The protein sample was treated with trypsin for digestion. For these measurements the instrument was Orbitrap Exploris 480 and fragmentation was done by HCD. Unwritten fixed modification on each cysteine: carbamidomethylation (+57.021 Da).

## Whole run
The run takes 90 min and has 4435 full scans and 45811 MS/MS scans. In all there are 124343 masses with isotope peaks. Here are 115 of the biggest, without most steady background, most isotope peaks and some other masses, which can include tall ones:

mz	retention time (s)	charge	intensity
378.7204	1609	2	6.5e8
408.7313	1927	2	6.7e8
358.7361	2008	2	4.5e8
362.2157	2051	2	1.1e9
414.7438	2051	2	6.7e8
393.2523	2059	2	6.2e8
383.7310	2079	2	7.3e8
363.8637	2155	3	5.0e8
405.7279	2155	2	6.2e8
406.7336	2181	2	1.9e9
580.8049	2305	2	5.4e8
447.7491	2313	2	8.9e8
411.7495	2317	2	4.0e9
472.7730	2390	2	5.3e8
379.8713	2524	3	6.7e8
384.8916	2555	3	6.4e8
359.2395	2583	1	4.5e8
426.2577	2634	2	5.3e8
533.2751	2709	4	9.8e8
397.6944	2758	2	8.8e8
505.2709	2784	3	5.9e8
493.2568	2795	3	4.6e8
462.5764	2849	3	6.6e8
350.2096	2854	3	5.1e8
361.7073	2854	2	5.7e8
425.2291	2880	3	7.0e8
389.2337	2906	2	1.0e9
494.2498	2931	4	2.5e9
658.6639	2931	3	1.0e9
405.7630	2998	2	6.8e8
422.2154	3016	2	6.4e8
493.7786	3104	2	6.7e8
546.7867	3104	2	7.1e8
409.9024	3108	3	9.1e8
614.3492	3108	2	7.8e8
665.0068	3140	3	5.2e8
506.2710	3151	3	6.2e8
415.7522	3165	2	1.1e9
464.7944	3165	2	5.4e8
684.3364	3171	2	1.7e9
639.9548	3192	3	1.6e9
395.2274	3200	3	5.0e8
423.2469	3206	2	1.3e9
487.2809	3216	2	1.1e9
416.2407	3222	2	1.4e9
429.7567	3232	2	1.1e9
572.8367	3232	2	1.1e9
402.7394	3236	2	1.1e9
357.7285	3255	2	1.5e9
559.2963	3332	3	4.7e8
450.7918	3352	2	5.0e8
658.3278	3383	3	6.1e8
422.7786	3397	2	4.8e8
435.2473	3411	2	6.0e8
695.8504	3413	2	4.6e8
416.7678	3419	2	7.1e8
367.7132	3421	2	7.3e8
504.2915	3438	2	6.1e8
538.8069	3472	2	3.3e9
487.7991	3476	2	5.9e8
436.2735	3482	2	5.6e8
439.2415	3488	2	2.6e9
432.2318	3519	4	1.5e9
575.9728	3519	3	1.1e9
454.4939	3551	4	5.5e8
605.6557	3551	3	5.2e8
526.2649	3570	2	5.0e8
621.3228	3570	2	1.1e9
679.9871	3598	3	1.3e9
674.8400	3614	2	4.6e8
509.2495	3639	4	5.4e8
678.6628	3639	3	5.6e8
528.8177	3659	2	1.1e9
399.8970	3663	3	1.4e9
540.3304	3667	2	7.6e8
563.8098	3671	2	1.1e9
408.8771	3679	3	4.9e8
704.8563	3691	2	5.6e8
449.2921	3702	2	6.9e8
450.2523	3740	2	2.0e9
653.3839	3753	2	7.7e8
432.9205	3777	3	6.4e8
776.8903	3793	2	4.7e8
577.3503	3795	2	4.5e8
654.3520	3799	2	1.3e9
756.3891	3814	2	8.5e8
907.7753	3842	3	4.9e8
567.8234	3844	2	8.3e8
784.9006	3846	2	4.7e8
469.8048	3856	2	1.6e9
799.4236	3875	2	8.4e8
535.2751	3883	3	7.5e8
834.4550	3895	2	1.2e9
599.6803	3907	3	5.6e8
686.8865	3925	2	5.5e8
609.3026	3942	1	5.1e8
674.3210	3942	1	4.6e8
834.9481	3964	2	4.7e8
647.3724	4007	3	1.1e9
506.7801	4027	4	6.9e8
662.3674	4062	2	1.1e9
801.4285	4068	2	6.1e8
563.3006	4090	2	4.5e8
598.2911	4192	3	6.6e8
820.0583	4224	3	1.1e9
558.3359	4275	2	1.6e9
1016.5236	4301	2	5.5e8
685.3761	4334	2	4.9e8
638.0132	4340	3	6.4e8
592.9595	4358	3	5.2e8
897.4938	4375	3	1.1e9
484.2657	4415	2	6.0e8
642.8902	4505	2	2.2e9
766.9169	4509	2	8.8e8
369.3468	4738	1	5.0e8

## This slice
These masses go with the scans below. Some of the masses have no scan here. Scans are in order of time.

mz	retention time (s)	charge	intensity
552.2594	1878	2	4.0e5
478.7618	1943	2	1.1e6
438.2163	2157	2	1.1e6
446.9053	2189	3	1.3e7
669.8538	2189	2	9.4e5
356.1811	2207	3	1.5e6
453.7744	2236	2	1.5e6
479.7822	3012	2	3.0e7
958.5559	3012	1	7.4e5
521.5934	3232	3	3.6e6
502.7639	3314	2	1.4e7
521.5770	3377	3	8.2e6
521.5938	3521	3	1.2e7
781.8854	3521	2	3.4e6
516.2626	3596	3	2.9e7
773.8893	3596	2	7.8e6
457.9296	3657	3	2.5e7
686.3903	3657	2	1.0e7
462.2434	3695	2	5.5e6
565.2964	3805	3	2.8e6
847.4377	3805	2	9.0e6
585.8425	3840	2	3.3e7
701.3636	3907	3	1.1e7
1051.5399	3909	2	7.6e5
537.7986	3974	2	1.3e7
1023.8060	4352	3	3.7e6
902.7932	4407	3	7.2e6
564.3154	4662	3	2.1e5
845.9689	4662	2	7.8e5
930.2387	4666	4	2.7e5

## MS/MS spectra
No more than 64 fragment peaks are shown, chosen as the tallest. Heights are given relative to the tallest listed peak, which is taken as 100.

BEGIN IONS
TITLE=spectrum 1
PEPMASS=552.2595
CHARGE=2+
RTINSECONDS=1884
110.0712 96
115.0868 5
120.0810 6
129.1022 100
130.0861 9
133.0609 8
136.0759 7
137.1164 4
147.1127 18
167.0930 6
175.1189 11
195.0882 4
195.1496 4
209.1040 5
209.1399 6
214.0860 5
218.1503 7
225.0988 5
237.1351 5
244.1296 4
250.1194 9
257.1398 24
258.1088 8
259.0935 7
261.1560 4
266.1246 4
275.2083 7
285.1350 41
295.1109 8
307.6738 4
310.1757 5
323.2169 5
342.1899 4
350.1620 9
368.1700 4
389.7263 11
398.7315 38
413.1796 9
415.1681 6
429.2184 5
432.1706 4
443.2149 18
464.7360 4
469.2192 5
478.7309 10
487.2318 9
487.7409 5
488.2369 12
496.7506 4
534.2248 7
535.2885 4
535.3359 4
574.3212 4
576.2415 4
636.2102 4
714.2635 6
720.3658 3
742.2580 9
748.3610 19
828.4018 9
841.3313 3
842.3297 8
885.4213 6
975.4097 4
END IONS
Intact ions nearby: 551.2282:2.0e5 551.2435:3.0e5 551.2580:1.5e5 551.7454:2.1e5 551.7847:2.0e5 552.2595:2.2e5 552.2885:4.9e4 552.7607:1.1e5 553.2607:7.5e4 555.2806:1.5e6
Top hit: KDGNIYHQE
Certainty: probable, 85%
Fragment matches: 413.18 (y(3)); 576.24 (y(4)); 975.41 (y(8)); 244.13 (b(2)); 828.40 (b(7)); 478.73 (b(8)^2+); 258.11 (y(2)-H2O); 259.09 (y(2)-NH3); 110.07 (H immonium); 136.08 (Y immonium)

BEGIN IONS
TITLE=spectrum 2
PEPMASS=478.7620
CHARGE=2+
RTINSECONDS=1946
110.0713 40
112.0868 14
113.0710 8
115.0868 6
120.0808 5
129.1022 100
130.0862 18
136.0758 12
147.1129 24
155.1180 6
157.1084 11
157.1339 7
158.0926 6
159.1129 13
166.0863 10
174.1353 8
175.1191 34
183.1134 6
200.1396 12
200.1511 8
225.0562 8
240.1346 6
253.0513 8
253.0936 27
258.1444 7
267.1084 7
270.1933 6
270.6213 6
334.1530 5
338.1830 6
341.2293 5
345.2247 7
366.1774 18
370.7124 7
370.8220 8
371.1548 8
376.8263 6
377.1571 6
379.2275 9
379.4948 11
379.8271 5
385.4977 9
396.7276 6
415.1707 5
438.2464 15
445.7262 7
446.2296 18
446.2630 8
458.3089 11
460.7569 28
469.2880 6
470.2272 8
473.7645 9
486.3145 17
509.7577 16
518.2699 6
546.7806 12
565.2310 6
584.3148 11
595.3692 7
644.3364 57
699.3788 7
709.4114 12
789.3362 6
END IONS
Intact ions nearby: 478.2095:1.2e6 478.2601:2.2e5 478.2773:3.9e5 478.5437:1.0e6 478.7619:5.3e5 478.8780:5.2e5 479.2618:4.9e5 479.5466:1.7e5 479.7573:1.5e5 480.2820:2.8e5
Top hit: GSLSHLQSK
Certainty: likely, 80%
Fragment matches: 147.11 (y(1)); 699.38 (y(6)); 258.14 (b(3)); 129.10 (y(1)-H2O); 130.09 (y(1)-NH3); 240.13 (b(3)-H2O); 110.07 (H immonium)

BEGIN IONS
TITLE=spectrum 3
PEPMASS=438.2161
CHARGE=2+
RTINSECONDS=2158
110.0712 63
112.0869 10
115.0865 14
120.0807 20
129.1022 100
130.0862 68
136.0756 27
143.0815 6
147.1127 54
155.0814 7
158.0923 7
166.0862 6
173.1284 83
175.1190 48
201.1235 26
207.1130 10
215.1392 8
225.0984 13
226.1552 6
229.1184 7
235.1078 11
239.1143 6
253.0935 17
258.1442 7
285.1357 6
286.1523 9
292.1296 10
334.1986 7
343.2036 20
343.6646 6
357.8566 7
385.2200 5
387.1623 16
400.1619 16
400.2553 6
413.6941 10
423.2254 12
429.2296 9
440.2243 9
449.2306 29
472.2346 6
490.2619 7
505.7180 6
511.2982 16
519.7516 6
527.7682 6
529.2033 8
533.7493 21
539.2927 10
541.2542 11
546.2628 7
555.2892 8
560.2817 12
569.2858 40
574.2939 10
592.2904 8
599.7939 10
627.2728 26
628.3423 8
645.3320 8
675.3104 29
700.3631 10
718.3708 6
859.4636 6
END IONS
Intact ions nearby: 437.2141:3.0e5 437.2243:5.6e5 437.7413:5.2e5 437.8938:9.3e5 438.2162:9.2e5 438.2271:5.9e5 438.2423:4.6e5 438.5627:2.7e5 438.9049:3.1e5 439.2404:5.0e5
Top hit: SIDHFEK
Certainty: probable, 95%
Fragment matches: 147.11 (y(1)); 423.23 (y(3)); 560.28 (y(4)); 675.31 (y(5)); 201.12 (b(2)); 129.10 (y(1)-H2O); 130.09 (y(1)-NH3); 258.14 (y(2)-H2O); 173.13 (a(2)); 400.16 (internal-DHF); 529.20 (internal-DHFE); 110.07 (H immonium); 120.08 (F immonium)

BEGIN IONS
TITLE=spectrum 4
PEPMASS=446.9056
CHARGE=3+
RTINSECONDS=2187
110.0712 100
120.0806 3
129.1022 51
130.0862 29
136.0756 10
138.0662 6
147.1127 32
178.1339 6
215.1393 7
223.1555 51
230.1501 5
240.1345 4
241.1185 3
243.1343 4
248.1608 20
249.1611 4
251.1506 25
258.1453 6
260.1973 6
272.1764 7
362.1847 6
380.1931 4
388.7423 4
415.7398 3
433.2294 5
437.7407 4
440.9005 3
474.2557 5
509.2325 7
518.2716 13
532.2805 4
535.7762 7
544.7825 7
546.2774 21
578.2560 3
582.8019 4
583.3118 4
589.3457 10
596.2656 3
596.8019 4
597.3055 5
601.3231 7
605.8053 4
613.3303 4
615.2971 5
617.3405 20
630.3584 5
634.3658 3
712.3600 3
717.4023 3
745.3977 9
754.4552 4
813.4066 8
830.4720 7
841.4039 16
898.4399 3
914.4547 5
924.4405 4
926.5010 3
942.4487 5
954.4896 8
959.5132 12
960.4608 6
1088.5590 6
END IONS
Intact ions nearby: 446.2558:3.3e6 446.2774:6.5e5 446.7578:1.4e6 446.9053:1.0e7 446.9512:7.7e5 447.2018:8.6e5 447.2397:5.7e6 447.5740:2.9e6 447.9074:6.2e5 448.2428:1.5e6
Top hit: HIEESIRPETK
Certainty: confident, 99%
Fragment matches: 147.11 (y(1)); 248.16 (y(2)); 474.26 (y(4)); 630.36 (y(5)); 830.47 (y(7)); 415.74 (y(7)^2+); 959.51 (y(8)); 1088.56 (y(9)); 544.78 (y(9)^2+); 601.32 (y(10)^2+); 251.15 (b(2)); 380.19 (b(3)); 509.23 (b(4)); 596.27 (b(5)); 433.23 (b(7)^2+); 546.28 (b(9)^2+); 596.80 (b(10)^2+); 129.10 (y(1)-H2O); 130.09 (y(1)-NH3); 230.15 (y(2)-H2O); 613.33 (y(5)-NH3); 535.78 (y(9)-H2O^2+); 362.18 (b(3)-H2O); 578.26 (b(5)-H2O); 223.16 (a(2)); 440.90 (p-H2O^3+); 215.14 (internal-IE-CO); 243.13 (internal-IE); 110.07 (H immonium); 597.31 (b(10)^2+ 13C)

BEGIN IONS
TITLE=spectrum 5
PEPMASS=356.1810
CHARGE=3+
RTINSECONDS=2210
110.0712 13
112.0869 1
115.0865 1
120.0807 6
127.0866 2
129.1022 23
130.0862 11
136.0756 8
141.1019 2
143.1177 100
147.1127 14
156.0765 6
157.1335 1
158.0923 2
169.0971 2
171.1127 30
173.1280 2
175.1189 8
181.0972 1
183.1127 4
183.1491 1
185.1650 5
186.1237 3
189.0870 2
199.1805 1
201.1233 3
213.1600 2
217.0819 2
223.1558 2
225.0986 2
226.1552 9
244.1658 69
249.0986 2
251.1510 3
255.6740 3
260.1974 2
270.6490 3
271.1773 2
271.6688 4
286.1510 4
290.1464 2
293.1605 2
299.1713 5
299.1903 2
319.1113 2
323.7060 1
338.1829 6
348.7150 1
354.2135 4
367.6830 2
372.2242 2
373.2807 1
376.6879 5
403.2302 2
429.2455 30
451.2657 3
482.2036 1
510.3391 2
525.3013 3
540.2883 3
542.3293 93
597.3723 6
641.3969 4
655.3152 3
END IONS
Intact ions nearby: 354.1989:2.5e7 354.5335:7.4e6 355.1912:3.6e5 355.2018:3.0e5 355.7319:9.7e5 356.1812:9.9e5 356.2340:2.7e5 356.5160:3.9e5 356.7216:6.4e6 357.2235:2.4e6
Top hit: NVTPDHLDR
Certainty: probable, 90%
Fragment matches: 175.12 (y(1)); 290.15 (y(2)); 403.23 (y(3)); 540.29 (y(4)); 270.65 (y(4)^2+); 655.32 (y(5)); 376.69 (y(6)^2+); 158.09 (y(1)-NH3); 367.68 (y(6)-H2O^2+); 186.12 (a(2)); 110.07 (H immonium); 112.09 (R-NH3 immonium)

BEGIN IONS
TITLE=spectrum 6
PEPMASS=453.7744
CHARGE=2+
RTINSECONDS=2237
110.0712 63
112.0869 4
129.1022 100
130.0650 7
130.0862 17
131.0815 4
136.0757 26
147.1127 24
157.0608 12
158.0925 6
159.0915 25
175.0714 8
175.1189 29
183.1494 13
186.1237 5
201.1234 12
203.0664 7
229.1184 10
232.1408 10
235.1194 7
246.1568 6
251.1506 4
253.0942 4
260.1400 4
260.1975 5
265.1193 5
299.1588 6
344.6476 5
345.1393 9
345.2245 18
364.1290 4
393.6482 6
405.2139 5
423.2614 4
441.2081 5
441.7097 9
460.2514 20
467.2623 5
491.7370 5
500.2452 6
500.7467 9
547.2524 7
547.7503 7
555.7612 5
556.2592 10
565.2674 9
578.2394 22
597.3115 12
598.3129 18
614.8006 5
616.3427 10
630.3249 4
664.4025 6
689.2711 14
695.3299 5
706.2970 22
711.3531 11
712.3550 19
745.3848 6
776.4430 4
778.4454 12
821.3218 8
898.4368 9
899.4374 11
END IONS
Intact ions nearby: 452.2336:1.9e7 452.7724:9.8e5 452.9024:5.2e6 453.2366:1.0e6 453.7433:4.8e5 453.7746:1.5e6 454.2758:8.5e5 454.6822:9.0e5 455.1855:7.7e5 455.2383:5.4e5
Top hit: KNLQYIK
Certainty: probable, 90%
Fragment matches: 147.11 (y(1)); 260.20 (y(2)); 423.26 (y(3)); 664.40 (y(5)); 778.45 (y(6)); 129.10 (y(1)-H2O); 130.09 (y(1)-NH3); 467.26 (b(4)-NH3); 630.32 (b(5)-NH3); 136.08 (Y immonium)

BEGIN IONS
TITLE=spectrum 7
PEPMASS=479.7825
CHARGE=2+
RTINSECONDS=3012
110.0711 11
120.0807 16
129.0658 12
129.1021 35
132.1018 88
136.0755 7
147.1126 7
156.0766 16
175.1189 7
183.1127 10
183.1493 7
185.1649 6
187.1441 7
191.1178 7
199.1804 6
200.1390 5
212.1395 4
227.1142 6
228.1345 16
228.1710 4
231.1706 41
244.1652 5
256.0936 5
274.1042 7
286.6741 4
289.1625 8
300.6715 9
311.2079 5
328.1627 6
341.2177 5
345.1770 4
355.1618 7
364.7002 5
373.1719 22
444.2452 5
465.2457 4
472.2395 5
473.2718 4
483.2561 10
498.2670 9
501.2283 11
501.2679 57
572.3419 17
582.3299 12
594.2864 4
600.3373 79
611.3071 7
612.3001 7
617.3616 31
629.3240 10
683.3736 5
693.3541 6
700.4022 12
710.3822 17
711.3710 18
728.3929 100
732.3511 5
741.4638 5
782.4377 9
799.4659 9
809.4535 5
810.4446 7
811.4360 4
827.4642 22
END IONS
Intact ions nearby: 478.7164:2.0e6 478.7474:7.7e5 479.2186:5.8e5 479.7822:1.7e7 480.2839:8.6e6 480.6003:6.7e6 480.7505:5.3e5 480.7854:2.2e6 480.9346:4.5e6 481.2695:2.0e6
Top hit: KVGSEVQVI
Certainty: confident, 99%
Fragment matches: 132.10 (y(1)); 231.17 (y(2)); 228.17 (b(2)); 501.27 (b(5)); 600.34 (b(6)); 300.67 (b(6)^2+); 728.39 (b(7)); 364.70 (b(7)^2+); 827.46 (b(8)); 341.22 (y(3)-H2O); 483.26 (b(5)-H2O); 582.33 (b(6)-H2O); 710.38 (b(7)-H2O); 711.37 (b(7)-NH3); 809.45 (b(8)-H2O); 473.27 (a(5)); 572.34 (a(6)); 700.40 (a(7)); 799.47 (a(8)); 200.14 (internal-VQ-CO); 228.13 (internal-VQ); 256.09 (internal-GSE-H2O); 274.10 (internal-GSE); 373.17 (internal-VGSE)

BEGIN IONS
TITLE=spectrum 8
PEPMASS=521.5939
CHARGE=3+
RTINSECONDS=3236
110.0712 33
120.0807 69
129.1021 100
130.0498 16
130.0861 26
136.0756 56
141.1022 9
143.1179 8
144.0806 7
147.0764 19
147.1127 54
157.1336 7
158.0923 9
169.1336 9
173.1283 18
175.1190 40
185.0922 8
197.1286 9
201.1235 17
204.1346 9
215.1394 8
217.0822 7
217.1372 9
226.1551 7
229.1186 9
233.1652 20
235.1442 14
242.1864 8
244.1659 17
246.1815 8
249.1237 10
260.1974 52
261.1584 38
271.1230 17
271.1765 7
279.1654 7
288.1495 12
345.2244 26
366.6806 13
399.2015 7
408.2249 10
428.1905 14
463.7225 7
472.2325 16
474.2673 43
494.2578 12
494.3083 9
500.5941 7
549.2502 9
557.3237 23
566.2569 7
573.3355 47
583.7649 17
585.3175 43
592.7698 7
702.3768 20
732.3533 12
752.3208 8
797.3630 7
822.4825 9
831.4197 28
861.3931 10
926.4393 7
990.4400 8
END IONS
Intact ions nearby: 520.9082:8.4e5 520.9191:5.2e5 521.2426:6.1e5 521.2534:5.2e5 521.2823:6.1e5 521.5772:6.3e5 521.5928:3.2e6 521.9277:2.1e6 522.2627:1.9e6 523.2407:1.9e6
Top hit: MRPSIM(+15.99)EEVEGLR
Certainty: confident, 99%
Fragment matches: 175.12 (y(1)); 345.22 (y(3)); 474.27 (y(4)); 573.34 (y(5)); 702.38 (y(6)); 831.42 (y(7)); 288.15 (b(2)); 472.23 (b(4)); 585.32 (b(5)); 732.35 (b(6)); 366.68 (b(6)^2+); 861.39 (b(7)); 990.44 (b(8)); 158.09 (y(1)-NH3); 271.18 (y(2)-NH3); 271.12 (b(2)-NH3); 926.44 (b(8)-CH4SO); 557.32 (a(5))

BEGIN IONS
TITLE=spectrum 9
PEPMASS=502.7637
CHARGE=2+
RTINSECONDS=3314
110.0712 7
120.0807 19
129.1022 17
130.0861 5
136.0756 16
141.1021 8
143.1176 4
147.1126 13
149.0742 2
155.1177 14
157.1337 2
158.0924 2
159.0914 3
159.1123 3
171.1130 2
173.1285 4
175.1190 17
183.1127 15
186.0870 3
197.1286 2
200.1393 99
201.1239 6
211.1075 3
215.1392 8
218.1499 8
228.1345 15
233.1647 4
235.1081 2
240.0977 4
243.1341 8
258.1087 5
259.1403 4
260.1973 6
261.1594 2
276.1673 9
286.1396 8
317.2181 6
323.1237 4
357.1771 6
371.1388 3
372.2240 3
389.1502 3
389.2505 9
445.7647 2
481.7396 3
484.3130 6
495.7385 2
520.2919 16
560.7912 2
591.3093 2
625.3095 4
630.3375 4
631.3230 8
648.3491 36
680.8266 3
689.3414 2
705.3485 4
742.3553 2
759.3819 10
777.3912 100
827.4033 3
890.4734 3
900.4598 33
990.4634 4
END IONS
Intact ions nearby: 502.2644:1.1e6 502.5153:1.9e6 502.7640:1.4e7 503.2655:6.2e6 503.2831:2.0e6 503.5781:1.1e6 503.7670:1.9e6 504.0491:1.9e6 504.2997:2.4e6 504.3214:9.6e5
Top hit: NIEQMLTR
Certainty: confident, 99%
Fragment matches: 175.12 (y(1)); 276.17 (y(2)); 389.25 (y(3)); 520.29 (y(4)); 648.35 (y(5)); 777.39 (y(6)); 890.47 (y(7)); 228.13 (b(2)); 357.18 (b(3)); 158.09 (y(1)-NH3); 259.14 (y(2)-NH3); 372.22 (y(3)-NH3); 630.34 (y(5)-H2O); 631.32 (y(5)-NH3); 759.38 (y(6)-H2O); 211.11 (b(2)-NH3); 200.14 (a(2)); 197.13 (internal-LT-H2O); 215.14 (internal-LT); 240.10 (internal-EQ-H2O); 243.13 (internal-IE); 258.11 (internal-EQ); 371.14 (internal-EQM-H2O); 389.15 (internal-EQM)

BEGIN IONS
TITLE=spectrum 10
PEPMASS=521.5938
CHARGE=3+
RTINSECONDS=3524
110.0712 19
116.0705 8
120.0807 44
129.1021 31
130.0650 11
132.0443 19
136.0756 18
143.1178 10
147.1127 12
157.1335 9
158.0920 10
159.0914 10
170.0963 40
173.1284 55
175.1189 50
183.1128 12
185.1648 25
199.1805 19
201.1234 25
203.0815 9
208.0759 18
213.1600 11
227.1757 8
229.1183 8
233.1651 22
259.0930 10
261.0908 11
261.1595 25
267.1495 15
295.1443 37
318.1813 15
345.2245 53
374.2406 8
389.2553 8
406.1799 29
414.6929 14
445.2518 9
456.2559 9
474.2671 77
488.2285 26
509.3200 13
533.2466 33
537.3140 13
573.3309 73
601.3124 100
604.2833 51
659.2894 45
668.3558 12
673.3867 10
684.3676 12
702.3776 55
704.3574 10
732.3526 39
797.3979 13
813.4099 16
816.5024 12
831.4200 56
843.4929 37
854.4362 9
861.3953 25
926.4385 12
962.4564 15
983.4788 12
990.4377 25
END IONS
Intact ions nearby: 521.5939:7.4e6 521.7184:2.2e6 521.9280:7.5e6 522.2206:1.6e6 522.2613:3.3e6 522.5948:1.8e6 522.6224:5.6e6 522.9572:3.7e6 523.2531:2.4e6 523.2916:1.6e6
Same precursor as scan 8, but 5 min later. A modification may sit on another residue here, which would move the fragments between the two sites. Recurring here: scan 8's b(7), b(8), y(1), y(3), y(4), y(5), y(6) and y(7).
Top hit: M(+15.99)RPSIMEEVEGLR
Certainty: confident, 99%
Fragment matches: 175.12 (y(1)); 345.22 (y(3)); 474.27 (y(4)); 573.33 (y(5)); 702.38 (y(6)); 831.42 (y(7)); 962.46 (y(8)); 488.23 (b(4)); 601.31 (b(5)); 732.35 (b(6)); 861.40 (b(7)); 990.44 (b(8)); 158.09 (y(1)-NH3); 456.26 (y(4)-H2O); 684.37 (y(6)-H2O); 813.41 (y(7)-H2O); 537.31 (b(5)-CH4SO); 668.36 (b(6)-CH4SO); 797.40 (b(7)-CH4SO); 926.44 (b(8)-CH4SO); 704.36 (a(6)); 173.13 (internal-SI-CO); 183.11 (internal-SI-H2O); 201.12 (internal-SI); 229.12 (internal-EV); 259.09 (internal-EE); 261.09 (internal-ME)

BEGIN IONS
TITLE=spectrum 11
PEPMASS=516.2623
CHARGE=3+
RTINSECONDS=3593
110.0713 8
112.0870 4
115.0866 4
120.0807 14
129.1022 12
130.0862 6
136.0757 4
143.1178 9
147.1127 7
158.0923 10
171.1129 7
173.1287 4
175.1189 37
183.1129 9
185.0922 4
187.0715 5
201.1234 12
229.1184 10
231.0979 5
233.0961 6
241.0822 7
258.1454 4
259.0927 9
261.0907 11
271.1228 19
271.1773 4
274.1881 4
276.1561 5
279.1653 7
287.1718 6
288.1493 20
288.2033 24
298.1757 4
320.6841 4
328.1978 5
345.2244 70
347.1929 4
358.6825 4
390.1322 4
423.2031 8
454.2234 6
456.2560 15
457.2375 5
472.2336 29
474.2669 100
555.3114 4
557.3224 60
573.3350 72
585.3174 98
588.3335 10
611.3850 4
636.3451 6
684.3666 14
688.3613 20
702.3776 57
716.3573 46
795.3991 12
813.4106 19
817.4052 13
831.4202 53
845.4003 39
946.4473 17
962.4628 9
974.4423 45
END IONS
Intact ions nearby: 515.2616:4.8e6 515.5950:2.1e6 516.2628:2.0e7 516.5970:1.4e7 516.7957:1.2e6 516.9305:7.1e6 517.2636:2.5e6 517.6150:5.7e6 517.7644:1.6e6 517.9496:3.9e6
Against scan 10, the neutral mass is about 15.99 Da lighter. The peaks in common include scan 10's y(1), y(3), y(4), y(5), y(6), y(7) and y(8). Shifted by that mass: scan 10's b(4) to 472.23, b(5) to 585.32, b(6) to 716.36, b(7) to 845.40, b(8) to 974.44.
Top hit: MRPSIMEEVEGLR
Certainty: confident, 99%
Fragment matches: 175.12 (y(1)); 288.20 (y(2)); 345.22 (y(3)); 474.27 (y(4)); 573.34 (y(5)); 287.17 (y(5)^2+); 702.38 (y(6)); 831.42 (y(7)); 962.46 (y(8)); 288.15 (b(2)); 472.23 (b(4)); 585.32 (b(5)); 716.36 (b(6)); 358.68 (b(6)^2+); 845.40 (b(7)); 423.20 (b(7)^2+); 974.44 (b(8)); 158.09 (y(1)-NH3); 271.18 (y(2)-NH3); 328.20 (y(3)-NH3); 456.26 (y(4)-H2O); 457.24 (y(4)-NH3); 684.37 (y(6)-H2O); 813.41 (y(7)-H2O); 271.12 (b(2)-NH3); 454.22 (b(4)-H2O); 557.32 (a(5)); 688.36 (a(6)); 817.41 (a(7)); 946.45 (a(8)); 143.12 (internal-GL-CO); 171.11 (internal-GL); 173.13 (internal-SI-CO); 183.11 (internal-SI-H2O); 185.09 (internal-PS); 187.07 (internal-EG); 201.12 (internal-SI); 229.12 (internal-EV); 231.10 (internal-EE-CO); 233.10 (internal-ME-CO); 241.08 (internal-EE-H2O); 259.09 (internal-EE); 261.09 (internal-ME); 298.18 (internal-PSI); 390.13 (internal-MEE); 112.09 (R-NH3 immonium)

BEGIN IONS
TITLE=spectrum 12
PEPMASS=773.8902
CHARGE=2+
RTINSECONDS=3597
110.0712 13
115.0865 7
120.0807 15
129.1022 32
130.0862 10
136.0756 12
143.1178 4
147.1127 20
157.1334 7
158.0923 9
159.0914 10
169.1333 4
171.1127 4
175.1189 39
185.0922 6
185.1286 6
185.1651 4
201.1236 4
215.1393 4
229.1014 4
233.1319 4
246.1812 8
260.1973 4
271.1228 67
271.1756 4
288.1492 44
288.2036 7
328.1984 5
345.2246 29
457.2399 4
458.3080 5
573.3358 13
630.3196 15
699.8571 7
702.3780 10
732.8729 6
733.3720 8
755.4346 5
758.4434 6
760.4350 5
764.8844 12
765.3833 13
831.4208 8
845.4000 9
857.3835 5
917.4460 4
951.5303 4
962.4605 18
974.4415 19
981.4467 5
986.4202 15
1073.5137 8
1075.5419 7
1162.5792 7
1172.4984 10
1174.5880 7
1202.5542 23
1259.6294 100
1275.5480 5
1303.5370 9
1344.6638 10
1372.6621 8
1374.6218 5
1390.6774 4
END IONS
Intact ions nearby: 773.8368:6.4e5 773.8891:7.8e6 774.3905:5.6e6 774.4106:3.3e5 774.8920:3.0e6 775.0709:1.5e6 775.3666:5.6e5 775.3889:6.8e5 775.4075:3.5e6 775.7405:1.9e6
The same neutral mass as scan 11, at another charge and at about the same time. The peaks in common include scan 11's b(8), y(1), y(2), y(3), y(5), y(6), y(7) and y(8).
Top hit: MRPSIMEEVEGLR
Certainty: confident, 99%
Fragment matches: 175.12 (y(1)); 288.20 (y(2)); 345.22 (y(3)); 573.34 (y(5)); 702.38 (y(6)); 831.42 (y(7)); 962.46 (y(8)); 1075.54 (y(9)); 1162.58 (y(10)); 1259.63 (y(11)); 630.32 (y(11)^2+); 288.15 (b(2)); 845.40 (b(7)); 974.44 (b(8)); 1073.51 (b(9)); 1202.55 (b(10)); 1372.66 (b(12)); 158.09 (y(1)-NH3); 271.18 (y(2)-NH3); 328.20 (y(3)-NH3); 457.24 (y(4)-NH3); 699.86 (y(12)-NH3^2+); 271.12 (b(2)-NH3); 1344.66 (a(12)); 764.88 (p-H2O^2+); 765.38 (p-NH3^2+); 143.12 (internal-GL-CO); 171.11 (internal-GL); 185.09 (internal-PS); 201.12 (internal-SI)

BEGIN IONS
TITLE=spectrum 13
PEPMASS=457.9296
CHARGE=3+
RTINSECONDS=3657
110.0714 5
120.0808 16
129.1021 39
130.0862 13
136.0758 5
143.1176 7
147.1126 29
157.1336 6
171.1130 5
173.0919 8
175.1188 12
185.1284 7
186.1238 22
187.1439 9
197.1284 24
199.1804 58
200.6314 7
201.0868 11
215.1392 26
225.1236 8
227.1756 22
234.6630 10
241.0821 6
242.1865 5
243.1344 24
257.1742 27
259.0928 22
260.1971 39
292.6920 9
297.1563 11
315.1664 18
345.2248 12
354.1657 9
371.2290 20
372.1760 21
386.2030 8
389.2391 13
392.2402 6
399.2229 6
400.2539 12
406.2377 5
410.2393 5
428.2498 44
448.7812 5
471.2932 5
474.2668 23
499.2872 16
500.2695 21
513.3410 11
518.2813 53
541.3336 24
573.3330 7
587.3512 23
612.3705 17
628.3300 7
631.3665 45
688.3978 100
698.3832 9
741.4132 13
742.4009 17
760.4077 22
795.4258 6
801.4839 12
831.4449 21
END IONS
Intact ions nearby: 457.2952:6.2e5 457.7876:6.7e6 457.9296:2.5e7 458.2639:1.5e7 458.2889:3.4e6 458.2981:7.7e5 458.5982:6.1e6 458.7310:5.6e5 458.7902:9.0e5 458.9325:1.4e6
Top hit: GKEILAEIEELK
Certainty: confident, 99%
Fragment matches: 147.11 (y(1)); 260.20 (y(2)); 389.24 (y(3)); 518.28 (y(4)); 631.37 (y(5)); 760.41 (y(6)); 831.44 (y(7)); 186.12 (b(2)); 315.17 (b(3)); 428.25 (b(4)); 541.33 (b(5)); 612.37 (b(6)); 741.41 (b(7)); 129.10 (y(1)-H2O); 130.09 (y(1)-NH3); 242.19 (y(2)-H2O); 371.23 (y(3)-H2O); 500.27 (y(4)-H2O); 742.40 (y(6)-H2O); 297.16 (b(3)-H2O); 410.24 (b(4)-H2O); 400.25 (a(4)); 513.34 (a(5)); 354.17 (internal-EIE-H2O); 372.18 (internal-EIE)

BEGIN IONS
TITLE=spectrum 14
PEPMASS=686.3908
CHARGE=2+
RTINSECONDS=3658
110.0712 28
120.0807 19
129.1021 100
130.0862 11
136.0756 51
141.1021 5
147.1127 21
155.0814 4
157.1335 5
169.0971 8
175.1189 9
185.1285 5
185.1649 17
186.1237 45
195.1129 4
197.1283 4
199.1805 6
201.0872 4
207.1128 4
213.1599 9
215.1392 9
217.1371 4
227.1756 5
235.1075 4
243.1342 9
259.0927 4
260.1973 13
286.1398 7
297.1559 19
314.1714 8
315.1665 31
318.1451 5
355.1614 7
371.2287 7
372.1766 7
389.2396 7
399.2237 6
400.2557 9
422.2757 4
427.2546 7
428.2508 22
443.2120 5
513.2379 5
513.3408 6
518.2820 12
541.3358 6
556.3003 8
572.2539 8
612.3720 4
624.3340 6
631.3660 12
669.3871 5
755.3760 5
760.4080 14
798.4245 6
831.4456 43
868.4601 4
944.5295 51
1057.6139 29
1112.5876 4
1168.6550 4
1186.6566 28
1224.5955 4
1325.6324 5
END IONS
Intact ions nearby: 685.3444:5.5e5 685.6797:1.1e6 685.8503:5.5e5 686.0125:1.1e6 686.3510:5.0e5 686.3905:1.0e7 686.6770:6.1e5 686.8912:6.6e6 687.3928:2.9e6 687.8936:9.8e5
The same neutral mass as scan 13, in a different charge state and at about the same time. Shared peaks include that scan's b(6), y(1), y(2), y(3), y(4), y(5), y(6) and y(7).
Top hit: GKEILAEIEELK
Certainty: confident, 99%
Fragment matches: 147.11 (y(1)); 260.20 (y(2)); 389.24 (y(3)); 518.28 (y(4)); 631.37 (y(5)); 760.41 (y(6)); 831.45 (y(7)); 944.53 (y(8)); 1057.61 (y(9)); 1186.66 (y(10)); 186.12 (b(2)); 315.17 (b(3)); 428.25 (b(4)); 541.34 (b(5)); 612.37 (b(6)); 1112.59 (b(10)); 129.10 (y(1)-H2O); 130.09 (y(1)-NH3); 371.23 (y(3)-H2O); 1168.66 (y(10)-H2O); 169.10 (b(2)-NH3); 297.16 (b(3)-H2O); 400.26 (a(4)); 513.34 (a(5)); 157.13 (internal-LA-CO); 185.13 (internal-LA); 199.18 (internal-IL-CO); 201.09 (internal-AE); 215.14 (internal-EI-CO); 227.18 (internal-IL); 243.13 (internal-EI); 259.09 (internal-EE); 314.17 (internal-LAE); 372.18 (internal-EIE); 427.25 (internal-EILA); 443.21 (internal-AEIE)

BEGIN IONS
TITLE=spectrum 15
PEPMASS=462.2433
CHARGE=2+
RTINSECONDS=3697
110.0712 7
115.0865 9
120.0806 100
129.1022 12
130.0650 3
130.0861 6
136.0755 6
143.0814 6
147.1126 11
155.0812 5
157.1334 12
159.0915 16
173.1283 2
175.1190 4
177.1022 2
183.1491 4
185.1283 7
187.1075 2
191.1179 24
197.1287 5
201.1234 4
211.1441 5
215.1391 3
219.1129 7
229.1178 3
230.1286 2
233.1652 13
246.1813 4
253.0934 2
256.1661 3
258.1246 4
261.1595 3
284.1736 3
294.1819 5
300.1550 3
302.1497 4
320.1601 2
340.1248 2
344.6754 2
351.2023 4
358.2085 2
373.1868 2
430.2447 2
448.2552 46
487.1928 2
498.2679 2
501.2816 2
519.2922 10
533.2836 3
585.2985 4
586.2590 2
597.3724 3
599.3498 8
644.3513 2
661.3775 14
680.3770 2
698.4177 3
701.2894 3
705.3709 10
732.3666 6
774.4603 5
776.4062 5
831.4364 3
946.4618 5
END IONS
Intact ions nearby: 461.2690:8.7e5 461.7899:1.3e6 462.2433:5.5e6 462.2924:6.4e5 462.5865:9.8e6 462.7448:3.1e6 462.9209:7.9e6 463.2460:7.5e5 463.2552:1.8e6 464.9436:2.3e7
Top hit: FAWAPGFK
Certainty: confident, 99%
Fragment matches: 147.11 (y(1)); 294.18 (y(2)); 351.20 (y(3)); 448.26 (y(4)); 519.29 (y(5)); 705.37 (y(6)); 776.41 (y(7)); 219.11 (b(2)); 129.10 (y(1)-H2O); 130.09 (y(1)-NH3); 430.24 (y(4)-H2O); 344.68 (y(6)-NH3^2+); 191.12 (a(2)); 155.08 (internal-PG); 230.13 (internal-AW-CO); 258.12 (internal-AW); 302.15 (internal-PGF); 373.19 (internal-APGF); 120.08 (F immonium); 159.09 (W immonium)

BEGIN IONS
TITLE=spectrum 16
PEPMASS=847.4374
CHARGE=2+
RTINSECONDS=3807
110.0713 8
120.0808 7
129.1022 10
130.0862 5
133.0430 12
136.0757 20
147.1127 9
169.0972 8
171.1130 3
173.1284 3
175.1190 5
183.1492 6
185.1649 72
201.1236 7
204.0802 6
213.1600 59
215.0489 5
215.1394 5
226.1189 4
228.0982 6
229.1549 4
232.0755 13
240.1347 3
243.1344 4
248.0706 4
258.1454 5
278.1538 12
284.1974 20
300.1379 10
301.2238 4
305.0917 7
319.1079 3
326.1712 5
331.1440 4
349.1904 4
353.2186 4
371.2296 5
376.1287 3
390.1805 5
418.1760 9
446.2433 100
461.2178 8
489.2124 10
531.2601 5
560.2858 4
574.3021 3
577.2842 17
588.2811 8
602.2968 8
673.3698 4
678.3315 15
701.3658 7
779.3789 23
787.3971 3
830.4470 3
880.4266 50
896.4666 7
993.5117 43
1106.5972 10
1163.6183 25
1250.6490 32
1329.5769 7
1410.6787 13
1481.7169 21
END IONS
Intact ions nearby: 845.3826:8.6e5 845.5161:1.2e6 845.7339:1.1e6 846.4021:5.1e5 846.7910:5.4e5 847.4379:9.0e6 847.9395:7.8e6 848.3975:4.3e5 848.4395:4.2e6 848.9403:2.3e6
Top hit: IVACSGLLTTTMPAMK
Certainty: confident, 99%
Fragment matches: 147.11 (y(1)); 278.15 (y(2)); 349.19 (y(3)); 446.24 (y(4)); 577.28 (y(5)); 678.33 (y(6)); 779.38 (y(7)); 880.43 (y(8)); 993.51 (y(9)); 1106.60 (y(10)); 1163.62 (y(11)); 1250.65 (y(12)); 1410.68 (y(13)); 1481.72 (y(14)); 213.16 (b(2)); 284.20 (b(3)); 531.26 (b(5)); 588.28 (b(6)); 701.37 (b(7)); 129.10 (y(1)-H2O); 130.09 (y(1)-NH3); 185.16 (a(2)); 560.29 (a(6)); 673.37 (a(7)); 169.10 (internal-PA); 171.11 (internal-VA); 204.08 (internal-AC-CO); 215.14 (internal-LT); 232.08 (internal-AC); 240.13 (internal-SGL-H2O); 248.07 (internal-CS); 258.15 (internal-SGL); 300.14 (internal-MPA); 305.09 (internal-CSG); 319.11 (internal-ACS); 331.14 (internal-VAC); 371.23 (internal-SGLL); 376.13 (internal-ACSG); 418.18 (internal-VACS); 133.04 (C(cam) immonium)

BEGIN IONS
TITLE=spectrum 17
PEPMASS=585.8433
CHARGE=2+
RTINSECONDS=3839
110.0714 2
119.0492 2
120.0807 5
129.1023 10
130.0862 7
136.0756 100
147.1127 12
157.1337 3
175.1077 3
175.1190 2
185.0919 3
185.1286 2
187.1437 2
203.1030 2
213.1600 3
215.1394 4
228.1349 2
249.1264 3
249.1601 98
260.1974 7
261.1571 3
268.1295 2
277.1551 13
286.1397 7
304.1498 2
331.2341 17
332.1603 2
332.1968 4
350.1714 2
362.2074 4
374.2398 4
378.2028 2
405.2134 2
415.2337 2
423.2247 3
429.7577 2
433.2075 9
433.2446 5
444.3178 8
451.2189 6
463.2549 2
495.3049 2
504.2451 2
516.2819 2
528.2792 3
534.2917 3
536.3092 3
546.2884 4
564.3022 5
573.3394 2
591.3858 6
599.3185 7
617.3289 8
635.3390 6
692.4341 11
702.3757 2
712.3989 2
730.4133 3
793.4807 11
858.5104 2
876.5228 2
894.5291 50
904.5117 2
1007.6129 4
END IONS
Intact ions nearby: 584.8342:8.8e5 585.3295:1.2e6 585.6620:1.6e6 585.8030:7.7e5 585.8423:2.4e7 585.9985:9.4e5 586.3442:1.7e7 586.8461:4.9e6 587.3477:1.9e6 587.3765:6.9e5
Top hit: YITTTFIALK
Certainty: confident, 99%
Fragment matches: 147.11 (y(1)); 260.20 (y(2)); 331.23 (y(3)); 444.32 (y(4)); 591.39 (y(5)); 692.43 (y(6)); 793.48 (y(7)); 894.53 (y(8)); 1007.61 (y(9)); 277.16 (b(2)); 378.20 (b(3)); 129.10 (y(1)-H2O); 130.09 (y(1)-NH3); 876.52 (y(8)-H2O); 495.30 (y(9)-H2O^2+); 249.16 (a(2)); 157.13 (internal-IA-CO); 175.11 (internal-TT-CO); 185.09 (internal-TT-H2O); 185.13 (internal-IA); 187.14 (internal-IT-CO); 203.10 (internal-TT); 215.14 (internal-IT); 261.16 (internal-FI); 286.14 (internal-TTT-H2O); 304.15 (internal-TTT); 332.16 (internal-TTF-H2O); 332.20 (internal-FIA); 350.17 (internal-TTF); 362.21 (internal-TFI); 433.24 (internal-TFIA); 451.22 (internal-TTTF); 463.25 (internal-TTFI); 120.08 (F immonium); 136.08 (Y immonium)

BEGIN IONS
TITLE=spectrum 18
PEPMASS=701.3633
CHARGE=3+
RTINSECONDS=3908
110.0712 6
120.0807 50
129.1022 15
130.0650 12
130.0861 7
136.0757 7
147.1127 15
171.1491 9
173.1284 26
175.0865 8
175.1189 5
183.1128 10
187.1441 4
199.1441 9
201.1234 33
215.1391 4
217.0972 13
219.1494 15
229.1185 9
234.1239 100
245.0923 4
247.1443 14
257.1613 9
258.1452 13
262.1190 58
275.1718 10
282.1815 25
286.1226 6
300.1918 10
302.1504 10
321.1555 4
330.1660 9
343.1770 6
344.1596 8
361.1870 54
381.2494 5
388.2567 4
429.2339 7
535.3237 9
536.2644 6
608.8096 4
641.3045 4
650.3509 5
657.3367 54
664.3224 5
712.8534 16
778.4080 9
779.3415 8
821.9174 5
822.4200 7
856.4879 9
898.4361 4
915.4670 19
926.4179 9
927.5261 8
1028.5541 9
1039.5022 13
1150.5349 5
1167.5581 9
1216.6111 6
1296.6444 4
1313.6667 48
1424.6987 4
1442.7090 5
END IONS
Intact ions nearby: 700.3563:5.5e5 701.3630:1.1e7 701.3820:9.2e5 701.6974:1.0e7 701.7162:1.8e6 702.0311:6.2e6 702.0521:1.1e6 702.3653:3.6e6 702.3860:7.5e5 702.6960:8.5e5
Top hit: NFVVTVEPGMLHQDFIQK
Certainty: confident, 99%
Fragment matches: 147.11 (y(1)); 275.17 (y(2)); 388.26 (y(3)); 535.32 (y(4)); 650.35 (y(5)); 778.41 (y(6)); 915.47 (y(7)); 1028.55 (y(8)); 1216.61 (y(10)); 608.81 (y(10)^2+); 1313.67 (y(11)); 657.34 (y(11)^2+); 1442.71 (y(12)); 821.92 (y(14)^2+); 262.12 (b(2)); 361.19 (b(3)); 129.10 (y(1)-H2O); 130.09 (y(1)-NH3); 257.16 (y(2)-H2O); 258.15 (y(2)-NH3); 898.44 (y(7)-NH3); 1296.64 (y(11)-NH3); 1424.70 (y(12)-H2O); 712.85 (y(12)-H2O^2+); 245.09 (b(2)-NH3); 343.18 (b(3)-H2O); 344.16 (b(3)-NH3); 234.12 (a(2)); 171.15 (internal-VV-CO); 173.13 (internal-VT-CO); 183.11 (internal-VT-H2O); 199.14 (internal-VV); 201.12 (internal-VT); 219.15 (internal-FV-CO); 229.12 (internal-VE); 247.14 (internal-FV); 282.18 (internal-VVT-H2O); 286.12 (internal-PGM); 300.19 (internal-VVT); 330.17 (internal-TVE); 429.23 (internal-VTVE); 536.26 (internal-PGMLH); 664.32 (internal-PGMLHQ); 110.07 (H immonium); 120.08 (F immonium); 822.42 (y(14)^2+ 13C)

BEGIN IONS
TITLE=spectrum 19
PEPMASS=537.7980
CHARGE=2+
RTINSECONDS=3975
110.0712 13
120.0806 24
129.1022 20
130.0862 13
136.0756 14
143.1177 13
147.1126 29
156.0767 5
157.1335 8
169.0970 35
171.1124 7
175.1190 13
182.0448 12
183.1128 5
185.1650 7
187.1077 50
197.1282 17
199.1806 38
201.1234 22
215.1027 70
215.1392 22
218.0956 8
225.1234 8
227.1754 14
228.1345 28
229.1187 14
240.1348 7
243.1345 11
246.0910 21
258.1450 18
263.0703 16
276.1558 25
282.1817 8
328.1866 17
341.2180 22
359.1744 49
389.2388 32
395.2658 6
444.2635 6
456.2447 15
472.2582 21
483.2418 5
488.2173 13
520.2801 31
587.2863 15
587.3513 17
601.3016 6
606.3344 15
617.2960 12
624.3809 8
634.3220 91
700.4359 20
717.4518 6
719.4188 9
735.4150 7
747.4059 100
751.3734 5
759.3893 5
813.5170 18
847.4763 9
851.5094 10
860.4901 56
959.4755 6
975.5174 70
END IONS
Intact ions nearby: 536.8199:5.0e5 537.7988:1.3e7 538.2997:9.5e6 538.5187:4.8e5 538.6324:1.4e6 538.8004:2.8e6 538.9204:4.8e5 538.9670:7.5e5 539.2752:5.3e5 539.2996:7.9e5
Top hit: VDIINMLEK
Certainty: confident, 99%
Fragment matches: 147.11 (y(1)); 276.16 (y(2)); 389.24 (y(3)); 520.28 (y(4)); 634.32 (y(5)); 747.41 (y(6)); 860.49 (y(7)); 975.52 (y(8)); 215.10 (b(2)); 328.19 (b(3)); 129.10 (y(1)-H2O); 130.09 (y(1)-NH3); 258.15 (y(2)-H2O); 617.30 (y(5)-NH3); 187.11 (a(2)); 199.18 (internal-II-CO); 201.12 (internal-DI-CO); 215.14 (internal-LE-CO); 218.10 (internal-NM-CO); 225.12 (internal-LE-H2O); 227.18 (internal-II); 228.13 (internal-IN); 229.12 (internal-DI); 243.13 (internal-LE); 246.09 (internal-NM); 341.22 (internal-IIN); 359.17 (internal-INM); 456.24 (internal-DIIN); 472.26 (internal-IINM); 488.22 (internal-NMLE)

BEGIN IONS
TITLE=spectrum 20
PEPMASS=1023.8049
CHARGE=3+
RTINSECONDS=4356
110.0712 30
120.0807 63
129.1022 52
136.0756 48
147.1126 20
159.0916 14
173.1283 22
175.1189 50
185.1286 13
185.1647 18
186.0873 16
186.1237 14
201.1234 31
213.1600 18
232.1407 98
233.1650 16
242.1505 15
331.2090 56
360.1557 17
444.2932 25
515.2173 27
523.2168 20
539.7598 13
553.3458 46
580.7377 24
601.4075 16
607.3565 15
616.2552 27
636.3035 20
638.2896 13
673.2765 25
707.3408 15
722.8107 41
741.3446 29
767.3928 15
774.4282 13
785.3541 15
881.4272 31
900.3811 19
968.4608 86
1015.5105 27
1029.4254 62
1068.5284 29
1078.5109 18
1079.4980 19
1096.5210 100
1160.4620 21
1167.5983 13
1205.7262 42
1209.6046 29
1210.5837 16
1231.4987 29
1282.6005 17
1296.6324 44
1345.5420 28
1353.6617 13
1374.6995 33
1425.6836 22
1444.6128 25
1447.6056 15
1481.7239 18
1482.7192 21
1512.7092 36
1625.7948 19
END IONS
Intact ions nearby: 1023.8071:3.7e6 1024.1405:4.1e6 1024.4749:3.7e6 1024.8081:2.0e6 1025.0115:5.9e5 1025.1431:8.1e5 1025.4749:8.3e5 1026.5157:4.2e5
Top hit: AAGHSVDFDEMANVLSESIQSNCYIVGR
Certainty: confident, 99%
Fragment matches: 175.12 (y(1)); 232.14 (y(2)); 331.21 (y(3)); 444.29 (y(4)); 607.36 (y(5)); 767.39 (y(6)); 881.43 (y(7)); 968.46 (y(8)); 1096.52 (y(9)); 1209.60 (y(10)); 1296.63 (y(11)); 1425.68 (y(12)); 1512.71 (y(13)); 1625.79 (y(14)); 638.29 (b(7)); 785.35 (b(8)); 900.38 (b(9)); 1029.43 (b(10)); 515.22 (b(10)^2+); 1160.46 (b(11)); 580.74 (b(11)^2+); 1231.50 (b(12)); 616.26 (b(12)^2+); 1345.54 (b(13)); 673.28 (b(13)^2+); 1444.61 (b(14)); 722.81 (b(14)^2+); 1078.51 (y(9)-H2O); 1079.50 (y(9)-NH3); 539.76 (y(9)-H2O^2+); 173.13 (internal-LS-CO); 185.16 (internal-VL-CO); 186.09 (internal-AN); 201.12 (internal-LS); 213.16 (internal-VL); 242.15 (internal-IQ); 110.07 (H immonium); 120.08 (F immonium); 136.08 (Y immonium)

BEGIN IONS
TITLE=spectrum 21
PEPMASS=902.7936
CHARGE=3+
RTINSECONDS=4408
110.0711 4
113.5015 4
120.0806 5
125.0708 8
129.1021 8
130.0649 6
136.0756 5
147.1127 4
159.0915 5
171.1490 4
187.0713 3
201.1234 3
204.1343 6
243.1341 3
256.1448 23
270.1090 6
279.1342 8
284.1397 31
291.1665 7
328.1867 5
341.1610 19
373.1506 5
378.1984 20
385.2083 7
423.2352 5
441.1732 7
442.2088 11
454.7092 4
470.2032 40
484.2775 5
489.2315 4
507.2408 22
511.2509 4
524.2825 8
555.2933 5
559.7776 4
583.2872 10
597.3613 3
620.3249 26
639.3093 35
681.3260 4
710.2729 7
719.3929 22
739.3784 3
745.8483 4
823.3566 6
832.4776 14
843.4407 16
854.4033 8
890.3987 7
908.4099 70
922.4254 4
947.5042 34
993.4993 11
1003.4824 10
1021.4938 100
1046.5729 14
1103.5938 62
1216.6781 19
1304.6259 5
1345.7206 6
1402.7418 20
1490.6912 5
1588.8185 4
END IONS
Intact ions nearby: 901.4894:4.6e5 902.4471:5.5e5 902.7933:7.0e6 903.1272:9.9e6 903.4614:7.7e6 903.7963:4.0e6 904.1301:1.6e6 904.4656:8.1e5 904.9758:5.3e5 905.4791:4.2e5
Top hit: VVSHTDPGDIPWGELGVDIVIESSGK
Certainty: confident, 99%
Fragment matches: 147.11 (y(1)); 204.13 (y(2)); 291.17 (y(3)); 378.20 (y(4)); 507.24 (y(5)); 620.32 (y(6)); 719.39 (y(7)); 832.48 (y(8)); 947.50 (y(9)); 1046.57 (y(10)); 1103.59 (y(11)); 1216.68 (y(12)); 1345.72 (y(13)); 1402.74 (y(14)); 1588.82 (y(15)); 843.44 (y(16)^2+); 423.24 (b(4)); 524.28 (b(5)); 639.31 (b(6)); 908.41 (b(9)); 454.71 (b(9)^2+); 1021.49 (b(10)); 511.25 (b(10)^2+); 559.78 (b(11)^2+); 1304.63 (b(12)); 681.33 (b(13)^2+); 1490.69 (b(14)); 745.85 (b(14)^2+); 129.10 (y(1)-H2O); 489.23 (y(5)-H2O); 890.40 (b(9)-H2O); 1003.48 (b(10)-H2O); 171.15 (a(2)); 993.50 (a(10)); 187.07 (internal-GE); 243.13 (internal-EL); 256.14 (internal-PW-CO); 270.11 (internal-DPG); 284.14 (internal-PW); 328.19 (internal-VDI); 341.16 (internal-PWG); 373.15 (internal-WGE); 385.21 (internal-LGVD); 441.17 (internal-SHTD); 470.20 (internal-PWGE); 583.29 (internal-PWGEL); 110.07 (H immonium); 159.09 (W immonium)

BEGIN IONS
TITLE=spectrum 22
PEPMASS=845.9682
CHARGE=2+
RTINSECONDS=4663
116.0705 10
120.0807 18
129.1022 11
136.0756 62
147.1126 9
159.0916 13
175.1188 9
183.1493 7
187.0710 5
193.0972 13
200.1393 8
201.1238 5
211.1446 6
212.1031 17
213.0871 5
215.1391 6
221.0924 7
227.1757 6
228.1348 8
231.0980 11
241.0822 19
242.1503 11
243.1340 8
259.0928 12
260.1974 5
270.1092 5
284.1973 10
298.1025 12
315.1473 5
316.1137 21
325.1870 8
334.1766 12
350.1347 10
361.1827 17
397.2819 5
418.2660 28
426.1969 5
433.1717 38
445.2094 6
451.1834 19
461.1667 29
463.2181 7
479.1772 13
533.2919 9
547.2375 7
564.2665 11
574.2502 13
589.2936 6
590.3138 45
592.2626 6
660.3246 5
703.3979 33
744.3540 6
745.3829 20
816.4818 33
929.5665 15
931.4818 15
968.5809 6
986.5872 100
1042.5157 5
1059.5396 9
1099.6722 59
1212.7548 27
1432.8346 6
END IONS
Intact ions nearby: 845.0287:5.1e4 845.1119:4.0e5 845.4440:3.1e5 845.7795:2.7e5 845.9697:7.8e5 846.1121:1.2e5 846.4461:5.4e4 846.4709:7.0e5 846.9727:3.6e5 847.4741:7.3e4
Top hit: EEGYLLGLLLGDGTLK
Certainty: confident, 99%
Fragment matches: 147.11 (y(1)); 260.20 (y(2)); 418.27 (y(4)); 533.29 (y(5)); 590.31 (y(6)); 703.40 (y(7)); 816.48 (y(8)); 929.57 (y(9)); 986.59 (y(10)); 1099.67 (y(11)); 1212.75 (y(12)); 1432.83 (y(14)); 259.09 (b(2)); 316.11 (b(3)); 479.18 (b(4)); 592.26 (b(5)); 129.10 (y(1)-H2O); 968.58 (y(10)-H2O); 241.08 (b(2)-H2O); 298.10 (b(3)-H2O); 461.17 (b(4)-H2O); 574.25 (b(5)-H2O); 744.35 (b(7)-H2O); 231.10 (a(2)); 451.18 (a(4)); 564.27 (a(5)); 187.07 (internal-EG); 193.10 (internal-GY-CO); 215.14 (internal-TL); 221.09 (internal-GY); 227.18 (internal-LL); 284.20 (internal-LLG); 334.18 (internal-GYL); 350.13 (internal-EGY); 397.28 (internal-LLGL); 463.22 (internal-EGYL); 136.08 (Y immonium)

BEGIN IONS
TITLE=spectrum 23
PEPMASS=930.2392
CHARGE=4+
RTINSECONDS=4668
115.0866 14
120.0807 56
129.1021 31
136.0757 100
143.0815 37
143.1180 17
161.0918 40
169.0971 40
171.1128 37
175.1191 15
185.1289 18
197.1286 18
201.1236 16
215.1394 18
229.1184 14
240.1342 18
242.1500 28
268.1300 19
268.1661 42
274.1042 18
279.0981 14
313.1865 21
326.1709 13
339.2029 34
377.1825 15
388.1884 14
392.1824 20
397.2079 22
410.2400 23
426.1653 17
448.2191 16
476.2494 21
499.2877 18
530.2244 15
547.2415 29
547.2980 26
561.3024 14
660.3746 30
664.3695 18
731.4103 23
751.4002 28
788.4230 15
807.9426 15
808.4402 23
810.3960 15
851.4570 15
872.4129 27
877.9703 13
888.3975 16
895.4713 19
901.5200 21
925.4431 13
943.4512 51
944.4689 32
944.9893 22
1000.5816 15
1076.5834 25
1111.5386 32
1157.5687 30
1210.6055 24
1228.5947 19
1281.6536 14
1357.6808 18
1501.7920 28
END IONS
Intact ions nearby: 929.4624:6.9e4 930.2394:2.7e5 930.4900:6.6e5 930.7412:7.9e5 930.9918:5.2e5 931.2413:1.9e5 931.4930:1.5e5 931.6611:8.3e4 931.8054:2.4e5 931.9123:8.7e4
Top hit: VAAAYAIAGIVKDEELSADYIIPSTFNPEVAPAVAAA
Certainty: probable, 90%
Fragment matches: 161.09 (y(2)); 499.29 (y(6)); 171.11 (b(2)); 242.15 (b(3)); 313.19 (b(4)); 476.25 (b(5)); 660.37 (b(7)); 731.41 (b(8)); 788.42 (b(9)); 901.52 (b(10)); 1000.58 (b(11)); 1501.79 (b(15)); 751.40 (b(15)^2+); 807.94 (b(16)^2+); 851.46 (b(17)^2+); 1281.65 (b(25)^2+); 143.08 (y(2)-H2O); 877.97 (b(18)-H2O^2+); 143.12 (a(2)); 240.13 (internal-APA); 268.17 (internal-VAP); 274.10 (internal-SAD); 326.17 (internal-PEV); 339.20 (internal-VAPA); 377.18 (internal-AAAY); 392.18 (internal-DYI); 397.21 (internal-PEVA); 410.24 (internal-PAVAA); 120.08 (F immonium); 136.08 (Y immonium); 808.44 (b(16)^2+ 13C)

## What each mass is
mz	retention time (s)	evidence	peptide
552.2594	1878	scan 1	KDGNIYHQE
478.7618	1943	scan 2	GSLSHLQSK (uncertain)
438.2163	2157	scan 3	SIDHFEK
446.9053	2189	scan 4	HIEESIRPETK
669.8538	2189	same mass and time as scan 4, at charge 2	HIEESIRPETK
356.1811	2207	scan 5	NVTPDHLDR
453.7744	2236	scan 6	KNLQYIK
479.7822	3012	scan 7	KVGSEVQVI
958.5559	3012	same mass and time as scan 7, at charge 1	KVGSEVQVI
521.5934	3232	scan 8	MRPSIM(+15.99)EEVEGLR
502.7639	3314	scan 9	NIEQMLTR
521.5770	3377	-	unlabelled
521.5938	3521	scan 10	M(+15.99)RPSIMEEVEGLR
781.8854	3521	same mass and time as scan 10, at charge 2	M(+15.99)RPSIMEEVEGLR
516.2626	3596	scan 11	MRPSIMEEVEGLR
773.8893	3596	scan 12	MRPSIMEEVEGLR
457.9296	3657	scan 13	GKEILAEIEELK
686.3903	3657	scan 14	GKEILAEIEELK
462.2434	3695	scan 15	FAWAPGFK
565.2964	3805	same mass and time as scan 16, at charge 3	IVACSGLLTTTMPAMK
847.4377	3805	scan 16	IVACSGLLTTTMPAMK
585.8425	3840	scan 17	YITTTFIALK
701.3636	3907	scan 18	NFVVTVEPGMLHQDFIQK
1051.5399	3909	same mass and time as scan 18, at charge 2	NFVVTVEPGMLHQDFIQK
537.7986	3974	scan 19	VDIINMLEK
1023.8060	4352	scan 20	AAGHSVDFDEMANVLSESIQSNCYIVGR
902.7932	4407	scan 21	VVSHTDPGDIPWGELGVDIVIESSGK
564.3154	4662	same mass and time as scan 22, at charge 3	EEGYLLGLLLGDGTLK
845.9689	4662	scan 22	EEGYLLGLLLGDGTLK
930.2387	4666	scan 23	VAAAYAIAGIVKDEELSADYIIPSTFNPEVAPAVAAA